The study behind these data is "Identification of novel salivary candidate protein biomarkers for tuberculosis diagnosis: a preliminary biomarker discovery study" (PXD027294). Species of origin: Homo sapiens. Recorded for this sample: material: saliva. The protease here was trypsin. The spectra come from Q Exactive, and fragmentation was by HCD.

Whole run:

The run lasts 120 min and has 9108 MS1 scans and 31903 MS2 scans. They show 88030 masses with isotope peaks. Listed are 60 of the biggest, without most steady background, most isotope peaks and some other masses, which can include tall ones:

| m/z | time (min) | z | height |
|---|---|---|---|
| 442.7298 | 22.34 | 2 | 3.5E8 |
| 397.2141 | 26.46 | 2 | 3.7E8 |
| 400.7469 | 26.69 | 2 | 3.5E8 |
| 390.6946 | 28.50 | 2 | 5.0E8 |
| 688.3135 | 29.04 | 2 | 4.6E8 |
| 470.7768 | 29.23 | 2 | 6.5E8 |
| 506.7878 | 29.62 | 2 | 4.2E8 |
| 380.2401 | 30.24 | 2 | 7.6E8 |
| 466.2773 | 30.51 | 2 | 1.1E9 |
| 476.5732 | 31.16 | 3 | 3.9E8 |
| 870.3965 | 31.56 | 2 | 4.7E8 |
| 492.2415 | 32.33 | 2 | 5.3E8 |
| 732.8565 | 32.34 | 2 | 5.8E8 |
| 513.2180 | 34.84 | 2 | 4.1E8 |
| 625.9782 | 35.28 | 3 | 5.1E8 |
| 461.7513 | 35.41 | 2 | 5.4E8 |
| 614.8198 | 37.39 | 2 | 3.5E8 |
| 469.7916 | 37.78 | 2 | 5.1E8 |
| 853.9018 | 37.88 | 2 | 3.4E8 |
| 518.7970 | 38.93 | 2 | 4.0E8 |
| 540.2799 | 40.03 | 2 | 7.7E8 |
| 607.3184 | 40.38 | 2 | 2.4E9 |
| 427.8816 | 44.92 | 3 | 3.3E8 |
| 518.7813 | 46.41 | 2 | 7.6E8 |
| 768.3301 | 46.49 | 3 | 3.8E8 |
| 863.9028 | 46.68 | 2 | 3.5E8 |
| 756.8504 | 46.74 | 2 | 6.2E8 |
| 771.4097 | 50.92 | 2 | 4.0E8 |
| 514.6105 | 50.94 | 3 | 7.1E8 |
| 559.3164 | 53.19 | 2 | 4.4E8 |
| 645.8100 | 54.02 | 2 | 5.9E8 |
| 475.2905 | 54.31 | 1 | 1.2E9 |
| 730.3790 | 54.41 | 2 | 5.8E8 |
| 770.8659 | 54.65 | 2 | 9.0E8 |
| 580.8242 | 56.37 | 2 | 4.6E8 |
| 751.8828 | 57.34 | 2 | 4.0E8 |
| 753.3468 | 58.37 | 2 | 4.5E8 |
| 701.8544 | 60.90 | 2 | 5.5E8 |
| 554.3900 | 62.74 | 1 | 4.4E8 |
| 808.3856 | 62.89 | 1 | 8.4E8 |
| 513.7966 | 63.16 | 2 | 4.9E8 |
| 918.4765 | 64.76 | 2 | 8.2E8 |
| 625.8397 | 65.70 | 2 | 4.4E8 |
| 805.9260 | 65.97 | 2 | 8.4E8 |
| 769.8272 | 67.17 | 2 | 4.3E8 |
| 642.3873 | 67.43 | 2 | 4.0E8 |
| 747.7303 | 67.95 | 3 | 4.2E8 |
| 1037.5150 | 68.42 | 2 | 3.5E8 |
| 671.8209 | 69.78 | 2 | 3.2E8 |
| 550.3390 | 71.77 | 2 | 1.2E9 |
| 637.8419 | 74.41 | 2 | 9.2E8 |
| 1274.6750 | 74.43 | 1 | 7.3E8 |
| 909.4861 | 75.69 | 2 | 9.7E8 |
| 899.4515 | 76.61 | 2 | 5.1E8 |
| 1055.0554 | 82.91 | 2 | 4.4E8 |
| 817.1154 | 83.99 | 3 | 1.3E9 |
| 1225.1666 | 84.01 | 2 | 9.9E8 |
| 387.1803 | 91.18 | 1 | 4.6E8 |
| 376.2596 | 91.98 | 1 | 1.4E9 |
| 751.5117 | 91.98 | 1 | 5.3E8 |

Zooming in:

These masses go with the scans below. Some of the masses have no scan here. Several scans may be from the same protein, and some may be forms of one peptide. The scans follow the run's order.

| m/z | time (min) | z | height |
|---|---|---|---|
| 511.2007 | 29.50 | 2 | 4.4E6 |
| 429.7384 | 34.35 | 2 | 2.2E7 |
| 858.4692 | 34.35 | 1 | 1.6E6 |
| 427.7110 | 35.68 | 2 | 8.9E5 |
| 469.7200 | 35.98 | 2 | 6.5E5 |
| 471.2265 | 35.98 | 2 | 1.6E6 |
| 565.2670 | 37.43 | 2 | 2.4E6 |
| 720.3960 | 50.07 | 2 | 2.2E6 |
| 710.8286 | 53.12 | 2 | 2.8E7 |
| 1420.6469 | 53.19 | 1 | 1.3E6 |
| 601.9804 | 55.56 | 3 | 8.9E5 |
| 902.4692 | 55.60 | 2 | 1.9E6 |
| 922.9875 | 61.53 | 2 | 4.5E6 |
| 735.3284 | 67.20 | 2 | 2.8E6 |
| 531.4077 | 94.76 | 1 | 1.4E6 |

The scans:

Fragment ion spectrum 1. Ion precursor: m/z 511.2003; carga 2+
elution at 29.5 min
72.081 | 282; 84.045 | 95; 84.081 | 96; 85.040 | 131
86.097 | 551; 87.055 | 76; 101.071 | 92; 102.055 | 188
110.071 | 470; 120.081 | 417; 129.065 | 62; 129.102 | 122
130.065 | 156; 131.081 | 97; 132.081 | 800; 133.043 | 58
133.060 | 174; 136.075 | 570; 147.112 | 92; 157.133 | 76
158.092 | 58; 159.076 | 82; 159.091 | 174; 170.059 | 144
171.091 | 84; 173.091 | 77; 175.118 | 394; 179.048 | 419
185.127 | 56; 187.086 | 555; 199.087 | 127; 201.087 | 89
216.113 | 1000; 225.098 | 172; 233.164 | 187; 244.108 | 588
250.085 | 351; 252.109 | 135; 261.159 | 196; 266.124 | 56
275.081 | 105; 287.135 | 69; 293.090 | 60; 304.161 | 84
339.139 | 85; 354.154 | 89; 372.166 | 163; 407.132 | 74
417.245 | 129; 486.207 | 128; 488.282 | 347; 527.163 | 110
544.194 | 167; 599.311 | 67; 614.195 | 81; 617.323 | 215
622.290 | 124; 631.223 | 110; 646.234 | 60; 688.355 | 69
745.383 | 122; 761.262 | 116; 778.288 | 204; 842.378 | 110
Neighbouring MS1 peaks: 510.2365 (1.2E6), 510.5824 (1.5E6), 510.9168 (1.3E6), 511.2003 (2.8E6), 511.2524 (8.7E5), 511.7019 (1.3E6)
Top candidate: GWFSHNC[Carbamidomethyl]N (99%)
Protein: Scavenger receptor cysteine-rich domain-containing protein DMBT1 (DMBT1, Q9UGM3)
What each peak is:
87.055: immonium N
110.071: immonium H
120.081: immonium F
133.043: immonium C(cam)
133.060: y1
159.091: immonium W
216.113: a2
244.108: b2
275.081: y2-H2O
293.090: y2
339.139: int(SHN)
354.154: int(FSH-H2O)
372.166: int(FSH)
407.132: y3
486.207: int(FSHN)
527.163: y4-NH3
544.194: y4
614.195: y5-NH3
631.223: y5
761.262: y6-NH3
778.288: y6

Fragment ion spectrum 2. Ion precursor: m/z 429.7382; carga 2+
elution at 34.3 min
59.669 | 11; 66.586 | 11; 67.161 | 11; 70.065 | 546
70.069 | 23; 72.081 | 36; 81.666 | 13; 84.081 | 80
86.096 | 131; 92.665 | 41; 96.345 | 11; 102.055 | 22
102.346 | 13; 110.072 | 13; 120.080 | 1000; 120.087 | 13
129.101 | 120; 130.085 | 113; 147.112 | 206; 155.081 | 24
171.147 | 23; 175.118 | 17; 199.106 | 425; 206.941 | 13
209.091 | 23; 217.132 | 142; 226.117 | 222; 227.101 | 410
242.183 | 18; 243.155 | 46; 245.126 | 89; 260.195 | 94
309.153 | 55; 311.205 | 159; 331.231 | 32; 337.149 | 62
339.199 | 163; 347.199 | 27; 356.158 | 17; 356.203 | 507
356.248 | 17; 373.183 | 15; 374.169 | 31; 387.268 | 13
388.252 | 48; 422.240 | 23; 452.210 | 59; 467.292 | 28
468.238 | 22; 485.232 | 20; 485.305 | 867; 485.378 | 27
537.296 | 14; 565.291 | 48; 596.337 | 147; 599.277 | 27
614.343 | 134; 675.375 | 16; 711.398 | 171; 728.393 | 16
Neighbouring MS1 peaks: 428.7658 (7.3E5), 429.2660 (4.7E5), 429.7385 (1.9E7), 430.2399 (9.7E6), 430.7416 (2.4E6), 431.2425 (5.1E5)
Top candidate: FPEPGAIK (99%)
Protein: Small proline-rich protein 3 (SPRR3, Q9UBC9)
What each peak is:
70.065: immonium P
84.081: immonium K-NH3
86.096: immonium L/I
102.055: immonium E
120.080: immonium F
129.101: y1-H2O
130.085: y1-NH3
147.112: y1
155.081: int(PG)
199.106: int(PE-CO)
209.091: int(PE-H2O)
217.132: a2
226.117: int(PGA)
227.101: int(PE)
242.183: y2-H2O
243.155: y5(2+)
245.126: b2
260.195: y2
331.231: y3
339.199: int(PGAI)
347.199: y7-H2O(2+)
356.158: b3-H2O
356.203: y7(2+)
374.169: b3
388.252: y4
452.210: int(PEPGA)
485.305: y5
565.291: int(PEPGAI)
596.337: y6-H2O
599.277: b6
614.343: y6
711.398: y7

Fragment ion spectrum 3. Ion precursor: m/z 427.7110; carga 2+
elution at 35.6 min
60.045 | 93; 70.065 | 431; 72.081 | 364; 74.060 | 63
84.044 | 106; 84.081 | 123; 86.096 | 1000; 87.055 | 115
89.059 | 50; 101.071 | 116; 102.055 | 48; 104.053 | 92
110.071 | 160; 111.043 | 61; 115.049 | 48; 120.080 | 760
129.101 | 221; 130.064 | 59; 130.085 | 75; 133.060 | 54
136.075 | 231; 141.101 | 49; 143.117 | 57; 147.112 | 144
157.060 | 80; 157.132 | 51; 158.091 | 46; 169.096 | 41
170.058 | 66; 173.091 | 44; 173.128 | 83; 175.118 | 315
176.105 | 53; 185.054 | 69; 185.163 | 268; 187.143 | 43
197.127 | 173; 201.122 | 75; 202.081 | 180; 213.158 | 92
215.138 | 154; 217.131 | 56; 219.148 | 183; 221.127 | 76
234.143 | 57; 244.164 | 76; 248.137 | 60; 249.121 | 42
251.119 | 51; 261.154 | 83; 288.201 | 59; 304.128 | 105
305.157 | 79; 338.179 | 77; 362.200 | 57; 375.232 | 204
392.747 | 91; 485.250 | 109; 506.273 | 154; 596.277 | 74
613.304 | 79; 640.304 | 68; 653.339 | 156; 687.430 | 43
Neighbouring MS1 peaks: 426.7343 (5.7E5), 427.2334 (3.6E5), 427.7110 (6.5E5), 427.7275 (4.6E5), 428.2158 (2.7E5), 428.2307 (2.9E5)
Top candidate: SNFMSIR (99%)
Protein: Scavenger receptor cysteine-rich domain-containing protein DMBT1 (DMBT1, Q9UGM3)
What each peak is:
60.045: a1
86.096: immonium L/I
87.055: immonium N
104.053: immonium M
120.080: immonium F
158.091: y1-NH3
175.118: y1
185.054: b2-NH3
202.081: b2
288.201: y2
375.232: y3
506.273: y4
653.339: y5

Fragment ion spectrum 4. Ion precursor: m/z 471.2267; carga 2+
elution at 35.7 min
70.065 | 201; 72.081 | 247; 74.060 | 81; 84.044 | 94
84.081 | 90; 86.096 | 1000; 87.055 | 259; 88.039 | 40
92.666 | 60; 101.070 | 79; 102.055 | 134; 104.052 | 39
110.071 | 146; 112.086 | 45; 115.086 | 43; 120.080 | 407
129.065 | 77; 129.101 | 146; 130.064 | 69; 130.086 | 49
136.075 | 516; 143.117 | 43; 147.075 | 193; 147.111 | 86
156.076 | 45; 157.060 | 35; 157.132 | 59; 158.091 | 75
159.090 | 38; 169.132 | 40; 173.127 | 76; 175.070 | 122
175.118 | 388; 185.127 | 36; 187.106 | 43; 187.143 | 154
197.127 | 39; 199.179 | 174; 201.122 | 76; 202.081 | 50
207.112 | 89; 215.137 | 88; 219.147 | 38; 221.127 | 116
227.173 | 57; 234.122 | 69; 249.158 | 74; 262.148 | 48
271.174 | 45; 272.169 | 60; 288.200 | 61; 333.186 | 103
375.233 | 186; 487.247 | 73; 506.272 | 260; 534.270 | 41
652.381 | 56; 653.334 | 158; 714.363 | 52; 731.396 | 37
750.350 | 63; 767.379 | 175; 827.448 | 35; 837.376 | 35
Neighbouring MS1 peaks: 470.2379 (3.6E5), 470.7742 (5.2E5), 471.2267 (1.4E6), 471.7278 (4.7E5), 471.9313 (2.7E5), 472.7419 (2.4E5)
Compared with scan 3, this peptide measures about 87.03 Da heavier. Recurring here: that scan's y1, y2, y3, y4 and y5.
Top candidate: SSNFMSIR (99%)
Protein: Scavenger receptor cysteine-rich domain-containing protein DMBT1 (DMBT1, Q9UGM3)
What each peak is:
86.096: immonium L/I
87.055: immonium N
104.052: immonium M
112.086: immonium R-NH3
120.080: immonium F
147.075: a2
157.060: b2-H2O
158.091: y1-NH3
173.127: int(SI-CO)
175.070: b2
175.118: y1
201.122: int(SI)
202.081: int(SN)
271.174: y2-NH3
288.200: y2
375.233: y3
506.272: y4
653.334: y5
750.350: y6-NH3
767.379: y6
837.376: y7-NH3

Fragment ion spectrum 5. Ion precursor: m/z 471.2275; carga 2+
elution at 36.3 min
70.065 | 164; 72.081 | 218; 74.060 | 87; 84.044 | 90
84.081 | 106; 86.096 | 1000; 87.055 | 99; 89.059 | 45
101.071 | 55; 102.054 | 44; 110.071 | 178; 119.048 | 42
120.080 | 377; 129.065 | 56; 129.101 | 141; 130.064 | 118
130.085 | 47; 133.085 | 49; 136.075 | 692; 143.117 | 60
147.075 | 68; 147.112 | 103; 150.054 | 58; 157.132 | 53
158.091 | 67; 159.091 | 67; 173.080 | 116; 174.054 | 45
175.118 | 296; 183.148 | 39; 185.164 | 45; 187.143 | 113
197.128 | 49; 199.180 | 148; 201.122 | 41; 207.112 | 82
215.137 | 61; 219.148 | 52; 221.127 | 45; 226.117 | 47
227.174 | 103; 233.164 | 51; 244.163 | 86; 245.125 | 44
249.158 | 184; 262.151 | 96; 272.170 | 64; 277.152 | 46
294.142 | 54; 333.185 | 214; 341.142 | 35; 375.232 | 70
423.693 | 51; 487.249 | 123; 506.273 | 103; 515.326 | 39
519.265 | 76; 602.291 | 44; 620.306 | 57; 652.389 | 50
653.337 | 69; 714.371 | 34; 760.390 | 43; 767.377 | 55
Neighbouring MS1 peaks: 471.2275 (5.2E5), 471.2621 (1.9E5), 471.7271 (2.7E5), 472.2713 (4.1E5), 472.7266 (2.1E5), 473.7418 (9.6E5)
Same precursor as scan 4. Shared peaks include that scan's y1, y3, y4, y5 and y6.
Top candidate: SSNFMSIR (85%)
Protein: Scavenger receptor cysteine-rich domain-containing protein DMBT1 (DMBT1, Q9UGM3)
What each peak is:
86.096: immonium L/I
87.055: immonium N
120.080: immonium F
147.075: a2
158.091: y1-NH3
175.118: y1
245.125: y4-NH3(2+)
375.232: y3
506.273: y4
653.337: y5
767.377: y6

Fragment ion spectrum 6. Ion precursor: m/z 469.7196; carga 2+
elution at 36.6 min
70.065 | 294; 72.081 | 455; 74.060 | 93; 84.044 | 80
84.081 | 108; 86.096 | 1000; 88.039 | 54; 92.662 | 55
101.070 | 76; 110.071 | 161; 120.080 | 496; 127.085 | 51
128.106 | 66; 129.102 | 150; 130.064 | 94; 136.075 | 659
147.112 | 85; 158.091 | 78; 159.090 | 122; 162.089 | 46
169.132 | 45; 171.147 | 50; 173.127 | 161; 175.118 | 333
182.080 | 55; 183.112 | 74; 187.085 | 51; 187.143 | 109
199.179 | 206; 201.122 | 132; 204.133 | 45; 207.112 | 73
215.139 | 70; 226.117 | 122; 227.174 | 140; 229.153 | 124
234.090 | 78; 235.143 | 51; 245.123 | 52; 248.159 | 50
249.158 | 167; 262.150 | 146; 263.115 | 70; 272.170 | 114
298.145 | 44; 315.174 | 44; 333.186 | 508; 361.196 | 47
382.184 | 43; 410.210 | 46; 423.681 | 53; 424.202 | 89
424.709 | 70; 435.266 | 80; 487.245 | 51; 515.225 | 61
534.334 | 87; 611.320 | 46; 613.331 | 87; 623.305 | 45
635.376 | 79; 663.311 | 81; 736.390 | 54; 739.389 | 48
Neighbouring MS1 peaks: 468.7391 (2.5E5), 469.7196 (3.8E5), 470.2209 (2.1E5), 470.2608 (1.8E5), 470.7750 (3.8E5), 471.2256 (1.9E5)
Top candidate: TVDDFWR (50%)
Protein: Receptor-type tyrosine-protein phosphatase C (PTPRC, P08575), if the peptide is right
What each peak is:
72.081: immonium V
74.060: a1
88.039: immonium D
120.080: immonium F
158.091: y1-NH3
159.090: immonium W
173.127: a2
175.118: y1
183.112: b2-H2O
201.122: b2
298.145: b3-H2O
361.196: y2
623.305: y4

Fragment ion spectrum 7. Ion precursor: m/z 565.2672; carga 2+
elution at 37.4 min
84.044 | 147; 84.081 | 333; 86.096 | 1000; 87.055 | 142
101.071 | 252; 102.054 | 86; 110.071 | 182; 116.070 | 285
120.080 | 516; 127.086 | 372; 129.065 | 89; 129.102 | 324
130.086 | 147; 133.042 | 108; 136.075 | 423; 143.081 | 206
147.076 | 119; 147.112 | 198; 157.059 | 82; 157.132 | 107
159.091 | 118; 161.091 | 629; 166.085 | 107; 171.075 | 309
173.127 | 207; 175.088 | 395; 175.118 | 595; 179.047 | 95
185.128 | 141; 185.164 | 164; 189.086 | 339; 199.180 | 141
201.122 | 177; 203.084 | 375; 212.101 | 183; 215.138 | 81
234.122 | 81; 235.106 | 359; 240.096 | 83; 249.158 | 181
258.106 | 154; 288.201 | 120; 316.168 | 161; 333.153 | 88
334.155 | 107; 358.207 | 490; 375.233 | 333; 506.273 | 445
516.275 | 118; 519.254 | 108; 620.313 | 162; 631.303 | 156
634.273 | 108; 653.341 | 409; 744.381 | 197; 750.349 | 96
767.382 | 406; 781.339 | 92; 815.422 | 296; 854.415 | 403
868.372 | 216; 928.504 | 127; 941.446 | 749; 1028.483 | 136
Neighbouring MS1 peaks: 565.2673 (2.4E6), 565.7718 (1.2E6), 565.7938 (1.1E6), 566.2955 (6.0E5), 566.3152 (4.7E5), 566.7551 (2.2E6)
Against scan 5, this peptide measures about 188.08 Da heavier. Recurring here: that scan's y1, y3, y4, y5 and y6.
Top candidate: TSSSNFMSIR (99%)
Protein: Scavenger receptor cysteine-rich domain-containing protein DMBT1 (DMBT1, Q9UGM3)
What each peak is:
86.096: immonium L/I
87.055: immonium N
120.080: immonium F
161.091: a2
171.075: b2-H2O
173.127: int(SI-CO)
175.118: y1
189.086: b2
201.122: int(SI)
258.106: b3-H2O
288.201: y2
358.207: y3-NH3
375.233: y3
506.273: y4
653.341: y5
750.349: y6-NH3
767.382: y6
854.415: y7
941.446: y8
1028.483: y9

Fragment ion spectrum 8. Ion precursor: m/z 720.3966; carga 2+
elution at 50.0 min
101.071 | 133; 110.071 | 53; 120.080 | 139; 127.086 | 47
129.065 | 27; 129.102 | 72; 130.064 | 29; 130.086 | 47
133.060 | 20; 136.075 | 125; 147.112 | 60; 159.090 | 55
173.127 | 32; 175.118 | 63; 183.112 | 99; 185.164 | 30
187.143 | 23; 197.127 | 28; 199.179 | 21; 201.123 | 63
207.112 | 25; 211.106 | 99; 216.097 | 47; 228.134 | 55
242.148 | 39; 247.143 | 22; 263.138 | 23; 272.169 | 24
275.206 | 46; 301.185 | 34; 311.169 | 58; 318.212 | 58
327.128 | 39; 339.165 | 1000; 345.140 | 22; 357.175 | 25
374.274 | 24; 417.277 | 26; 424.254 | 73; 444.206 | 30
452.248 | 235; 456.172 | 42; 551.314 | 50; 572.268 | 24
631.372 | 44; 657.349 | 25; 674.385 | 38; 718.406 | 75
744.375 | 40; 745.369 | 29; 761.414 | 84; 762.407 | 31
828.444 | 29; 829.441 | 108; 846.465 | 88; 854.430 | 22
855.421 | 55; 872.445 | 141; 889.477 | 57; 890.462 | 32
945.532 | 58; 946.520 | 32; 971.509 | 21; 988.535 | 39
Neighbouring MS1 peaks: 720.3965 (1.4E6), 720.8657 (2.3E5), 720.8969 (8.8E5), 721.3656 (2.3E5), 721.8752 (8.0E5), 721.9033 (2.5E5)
Top candidate: no confident match

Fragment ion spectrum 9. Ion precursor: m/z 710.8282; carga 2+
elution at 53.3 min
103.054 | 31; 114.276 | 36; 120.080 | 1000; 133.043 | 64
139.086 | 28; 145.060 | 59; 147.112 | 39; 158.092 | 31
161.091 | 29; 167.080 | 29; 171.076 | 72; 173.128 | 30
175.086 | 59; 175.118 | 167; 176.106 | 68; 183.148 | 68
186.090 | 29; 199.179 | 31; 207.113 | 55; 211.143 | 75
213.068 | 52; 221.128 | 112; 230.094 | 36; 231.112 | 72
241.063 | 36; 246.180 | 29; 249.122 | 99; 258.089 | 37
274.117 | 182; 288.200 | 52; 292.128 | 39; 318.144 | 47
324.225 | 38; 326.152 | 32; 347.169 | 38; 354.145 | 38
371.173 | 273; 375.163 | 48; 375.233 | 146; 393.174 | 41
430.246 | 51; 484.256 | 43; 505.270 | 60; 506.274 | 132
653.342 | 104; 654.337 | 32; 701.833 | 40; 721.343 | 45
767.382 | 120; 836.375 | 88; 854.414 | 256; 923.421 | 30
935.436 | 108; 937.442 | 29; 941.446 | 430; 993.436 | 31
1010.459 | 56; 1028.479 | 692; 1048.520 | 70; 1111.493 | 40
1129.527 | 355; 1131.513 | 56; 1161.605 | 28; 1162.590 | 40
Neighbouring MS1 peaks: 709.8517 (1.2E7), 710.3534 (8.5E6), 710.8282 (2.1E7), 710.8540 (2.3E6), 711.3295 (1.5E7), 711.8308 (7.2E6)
Against scan 7, this peptide measures about 291.12 Da heavier. Shared peaks include scan 7's y2, y3, y4, y5, y6, y7, y8 and y9.
Top candidate: GSFTSSSNFMSIR (99%)
Protein: Scavenger receptor cysteine-rich domain-containing protein DMBT1 (DMBT1, Q9UGM3)
What each peak is:
120.080: immonium F
145.060: b2
158.092: y1-NH3
175.118: y1
221.128: int(FT-CO)
231.112: int(FT-H2O)
249.122: int(FT)
274.117: b3-H2O
288.200: y2
292.128: b3
375.163: b4-H2O
375.233: y3
393.174: b4
506.274: y4
653.342: y5
767.382: y6
854.414: y7
941.446: y8
1010.459: y9-H2O
1028.479: y9
1129.527: y10

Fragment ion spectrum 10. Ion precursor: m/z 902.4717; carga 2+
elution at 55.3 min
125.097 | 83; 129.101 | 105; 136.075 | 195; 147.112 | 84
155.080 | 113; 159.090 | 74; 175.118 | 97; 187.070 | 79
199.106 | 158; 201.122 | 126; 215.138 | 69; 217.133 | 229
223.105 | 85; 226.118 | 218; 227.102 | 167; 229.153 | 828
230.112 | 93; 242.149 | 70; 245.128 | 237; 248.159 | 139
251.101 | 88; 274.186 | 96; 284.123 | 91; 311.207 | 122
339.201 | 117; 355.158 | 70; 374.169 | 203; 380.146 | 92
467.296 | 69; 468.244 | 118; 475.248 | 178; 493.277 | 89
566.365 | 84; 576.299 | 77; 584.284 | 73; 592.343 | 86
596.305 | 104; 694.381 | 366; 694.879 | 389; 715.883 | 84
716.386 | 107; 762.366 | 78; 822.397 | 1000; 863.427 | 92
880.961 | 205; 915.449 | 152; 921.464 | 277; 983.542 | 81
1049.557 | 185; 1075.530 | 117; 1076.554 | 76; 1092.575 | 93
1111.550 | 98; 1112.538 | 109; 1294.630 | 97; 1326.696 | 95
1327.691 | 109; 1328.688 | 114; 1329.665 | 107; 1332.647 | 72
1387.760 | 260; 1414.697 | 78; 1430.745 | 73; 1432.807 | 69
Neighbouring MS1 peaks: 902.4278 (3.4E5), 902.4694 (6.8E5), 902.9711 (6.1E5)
Compared with scan 2, this peptide measures about 945.47 Da heavier. Shared peaks include that scan's b2, b3 and y1. Shifted by that mass, divided by the ion's charge: that scan's y5 to 1430.745 (y13 here), y5(2+) to 715.883 (y13(2+) here).
Top candidate: FPEPGAIK[Carbamyl]VPEQGYTK (85%)
Protein: Small proline-rich protein 3 (SPRR3, Q9UBC9)
What each peak is:
129.101: y1-H2O
136.075: immonium Y
147.112: y1
217.133: a2
226.118: int(PGA)
242.149: int(GAI)
245.128: b2
248.159: y2
284.123: int(EPG)
339.201: int(PGAI)
355.158: int(PEQ)
374.169: b3
468.244: y4
596.305: y5
715.883: y13(2+)
716.386: y13(2+) isotope
822.397: y7
921.464: y8
1075.530: y9-NH3
1092.575: y9
1430.745: y13

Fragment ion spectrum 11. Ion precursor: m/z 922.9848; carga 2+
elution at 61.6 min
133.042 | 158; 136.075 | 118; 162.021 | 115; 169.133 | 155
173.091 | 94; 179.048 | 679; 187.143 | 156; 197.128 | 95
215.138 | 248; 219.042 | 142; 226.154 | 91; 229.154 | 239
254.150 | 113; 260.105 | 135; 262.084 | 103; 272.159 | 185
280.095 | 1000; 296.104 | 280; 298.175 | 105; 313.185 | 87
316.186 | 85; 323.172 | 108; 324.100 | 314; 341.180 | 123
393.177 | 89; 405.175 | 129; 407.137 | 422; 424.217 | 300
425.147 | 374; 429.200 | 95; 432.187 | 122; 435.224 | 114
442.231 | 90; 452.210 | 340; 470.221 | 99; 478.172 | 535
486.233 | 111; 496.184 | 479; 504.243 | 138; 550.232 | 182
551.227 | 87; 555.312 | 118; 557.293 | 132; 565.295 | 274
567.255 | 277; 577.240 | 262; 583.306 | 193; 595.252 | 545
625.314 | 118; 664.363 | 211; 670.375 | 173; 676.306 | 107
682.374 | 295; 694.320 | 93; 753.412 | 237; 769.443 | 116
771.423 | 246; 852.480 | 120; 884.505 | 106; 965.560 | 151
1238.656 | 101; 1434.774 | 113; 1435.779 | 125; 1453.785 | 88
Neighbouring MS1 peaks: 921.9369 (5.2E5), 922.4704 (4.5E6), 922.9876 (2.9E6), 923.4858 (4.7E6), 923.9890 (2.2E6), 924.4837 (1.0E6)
Top candidate: ESGPVLVKPTETLTLTC[Carbamidomethyl] (90%)
Protein: Immunoglobulin heavy variable 2-26 (IGHV2-26, A0A0B4J1V2)
What each peak is:
133.042: immonium C(cam)
179.048: y1
254.150: int(GPV)
262.084: y2-H2O
280.095: y2
298.175: int(TLT-H2O)
316.186: int(TLT)
341.180: int(SGPV)
393.177: y3
442.231: a5
452.210: b5-H2O
470.221: b5
555.312: a6
565.295: b6-H2O
583.306: b6
664.363: b7-H2O
682.374: b7
1238.656: b12
1434.774: b14-H2O
1435.779: b14-H2O isotope

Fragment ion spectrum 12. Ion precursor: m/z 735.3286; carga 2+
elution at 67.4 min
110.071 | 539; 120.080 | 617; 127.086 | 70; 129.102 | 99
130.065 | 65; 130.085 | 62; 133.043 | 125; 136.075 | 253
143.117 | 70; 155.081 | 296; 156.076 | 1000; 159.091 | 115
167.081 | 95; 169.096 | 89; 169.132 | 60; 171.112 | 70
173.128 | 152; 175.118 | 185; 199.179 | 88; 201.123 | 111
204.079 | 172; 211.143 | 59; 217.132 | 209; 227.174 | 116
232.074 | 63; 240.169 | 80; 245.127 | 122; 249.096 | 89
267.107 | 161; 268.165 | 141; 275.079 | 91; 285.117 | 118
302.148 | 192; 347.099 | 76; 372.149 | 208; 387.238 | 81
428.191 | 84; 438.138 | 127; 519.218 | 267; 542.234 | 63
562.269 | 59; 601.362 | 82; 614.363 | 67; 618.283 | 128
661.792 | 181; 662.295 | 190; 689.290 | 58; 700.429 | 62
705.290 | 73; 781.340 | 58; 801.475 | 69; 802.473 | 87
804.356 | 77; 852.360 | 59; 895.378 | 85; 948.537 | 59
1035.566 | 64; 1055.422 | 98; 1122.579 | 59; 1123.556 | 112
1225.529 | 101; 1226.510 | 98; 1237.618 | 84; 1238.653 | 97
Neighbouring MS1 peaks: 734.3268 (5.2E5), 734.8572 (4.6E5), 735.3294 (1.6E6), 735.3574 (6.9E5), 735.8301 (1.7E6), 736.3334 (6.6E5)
Top candidate: FPGLC[Carbamidomethyl]NYVFSEH (99%)
Protein: Mucin-5B (MUC5B, Q9HC84) (or a close relative)
What each peak is:
110.071: immonium H
120.080: immonium F
127.086: int(PG-CO)
133.043: immonium C(cam)
136.075: immonium Y
143.117: int(GL-CO)
155.081: int(PG)
156.076: y1
171.112: int(GL)
217.132: a2
245.127: b2
267.107: y2-H2O
268.165: int(PGL)
275.079: int(C[Carbamidomethyl]N)
285.117: y2
302.148: b3
372.149: y3
428.191: int(PGLC[Carbamidomethyl])
438.138: int(C[Carbamidomethyl]NY)
519.218: y4
542.234: int(PGLC[Carbamidomethyl]N)
618.283: y5
661.792: y11(2+)
662.295: y11(2+) isotope
781.340: y6
852.360: b7
895.378: y7
1055.422: y8
1225.529: y10

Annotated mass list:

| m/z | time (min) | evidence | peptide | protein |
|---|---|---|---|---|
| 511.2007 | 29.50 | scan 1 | GWFSHNC[Carbamidomethyl]N | DMBT1 |
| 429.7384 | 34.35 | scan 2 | FPEPGAIK | SPRR3 |
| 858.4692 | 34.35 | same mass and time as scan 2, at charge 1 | FPEPGAIK | SPRR3 |
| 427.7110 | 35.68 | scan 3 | SNFMSIR | DMBT1 |
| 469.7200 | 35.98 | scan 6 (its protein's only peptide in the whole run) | TVDDFWR (uncertain) | PTPRC, if the peptide is right (rests on one peptide) |
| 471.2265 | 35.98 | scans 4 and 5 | SSNFMSIR | DMBT1 |
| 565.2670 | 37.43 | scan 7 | TSSSNFMSIR | DMBT1 |
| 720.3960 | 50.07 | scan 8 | no label | - |
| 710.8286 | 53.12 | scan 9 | GSFTSSSNFMSIR | DMBT1 |
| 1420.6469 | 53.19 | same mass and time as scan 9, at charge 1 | GSFTSSSNFMSIR | DMBT1 |
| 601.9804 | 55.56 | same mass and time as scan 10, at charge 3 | FPEPGAIK[Carbamyl]VPEQGYTK | SPRR3 |
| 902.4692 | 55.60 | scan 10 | FPEPGAIK[Carbamyl]VPEQGYTK | SPRR3 |
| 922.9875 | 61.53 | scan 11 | ESGPVLVKPTETLTLTC[Carbamidomethyl] | IGHV2-26 |
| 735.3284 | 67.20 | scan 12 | FPGLC[Carbamidomethyl]NYVFSEH | MUC5B (or a close relative) |
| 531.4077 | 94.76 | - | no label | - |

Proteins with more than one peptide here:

- Scans 1, 3, 4, 5, 7 and 9: 5 peptides of Scavenger receptor cysteine-rich domain-containing protein DMBT1 (DMBT1, Q9UGM3). These scans cover residues 1969-1976 and 2086-2098 of its 2413 residues.
- Scans 2 and 10: 2 peptides of Small proline-rich protein 3 (SPRR3, Q9UBC9). These scans cover residues 125-140 of its 169 residues.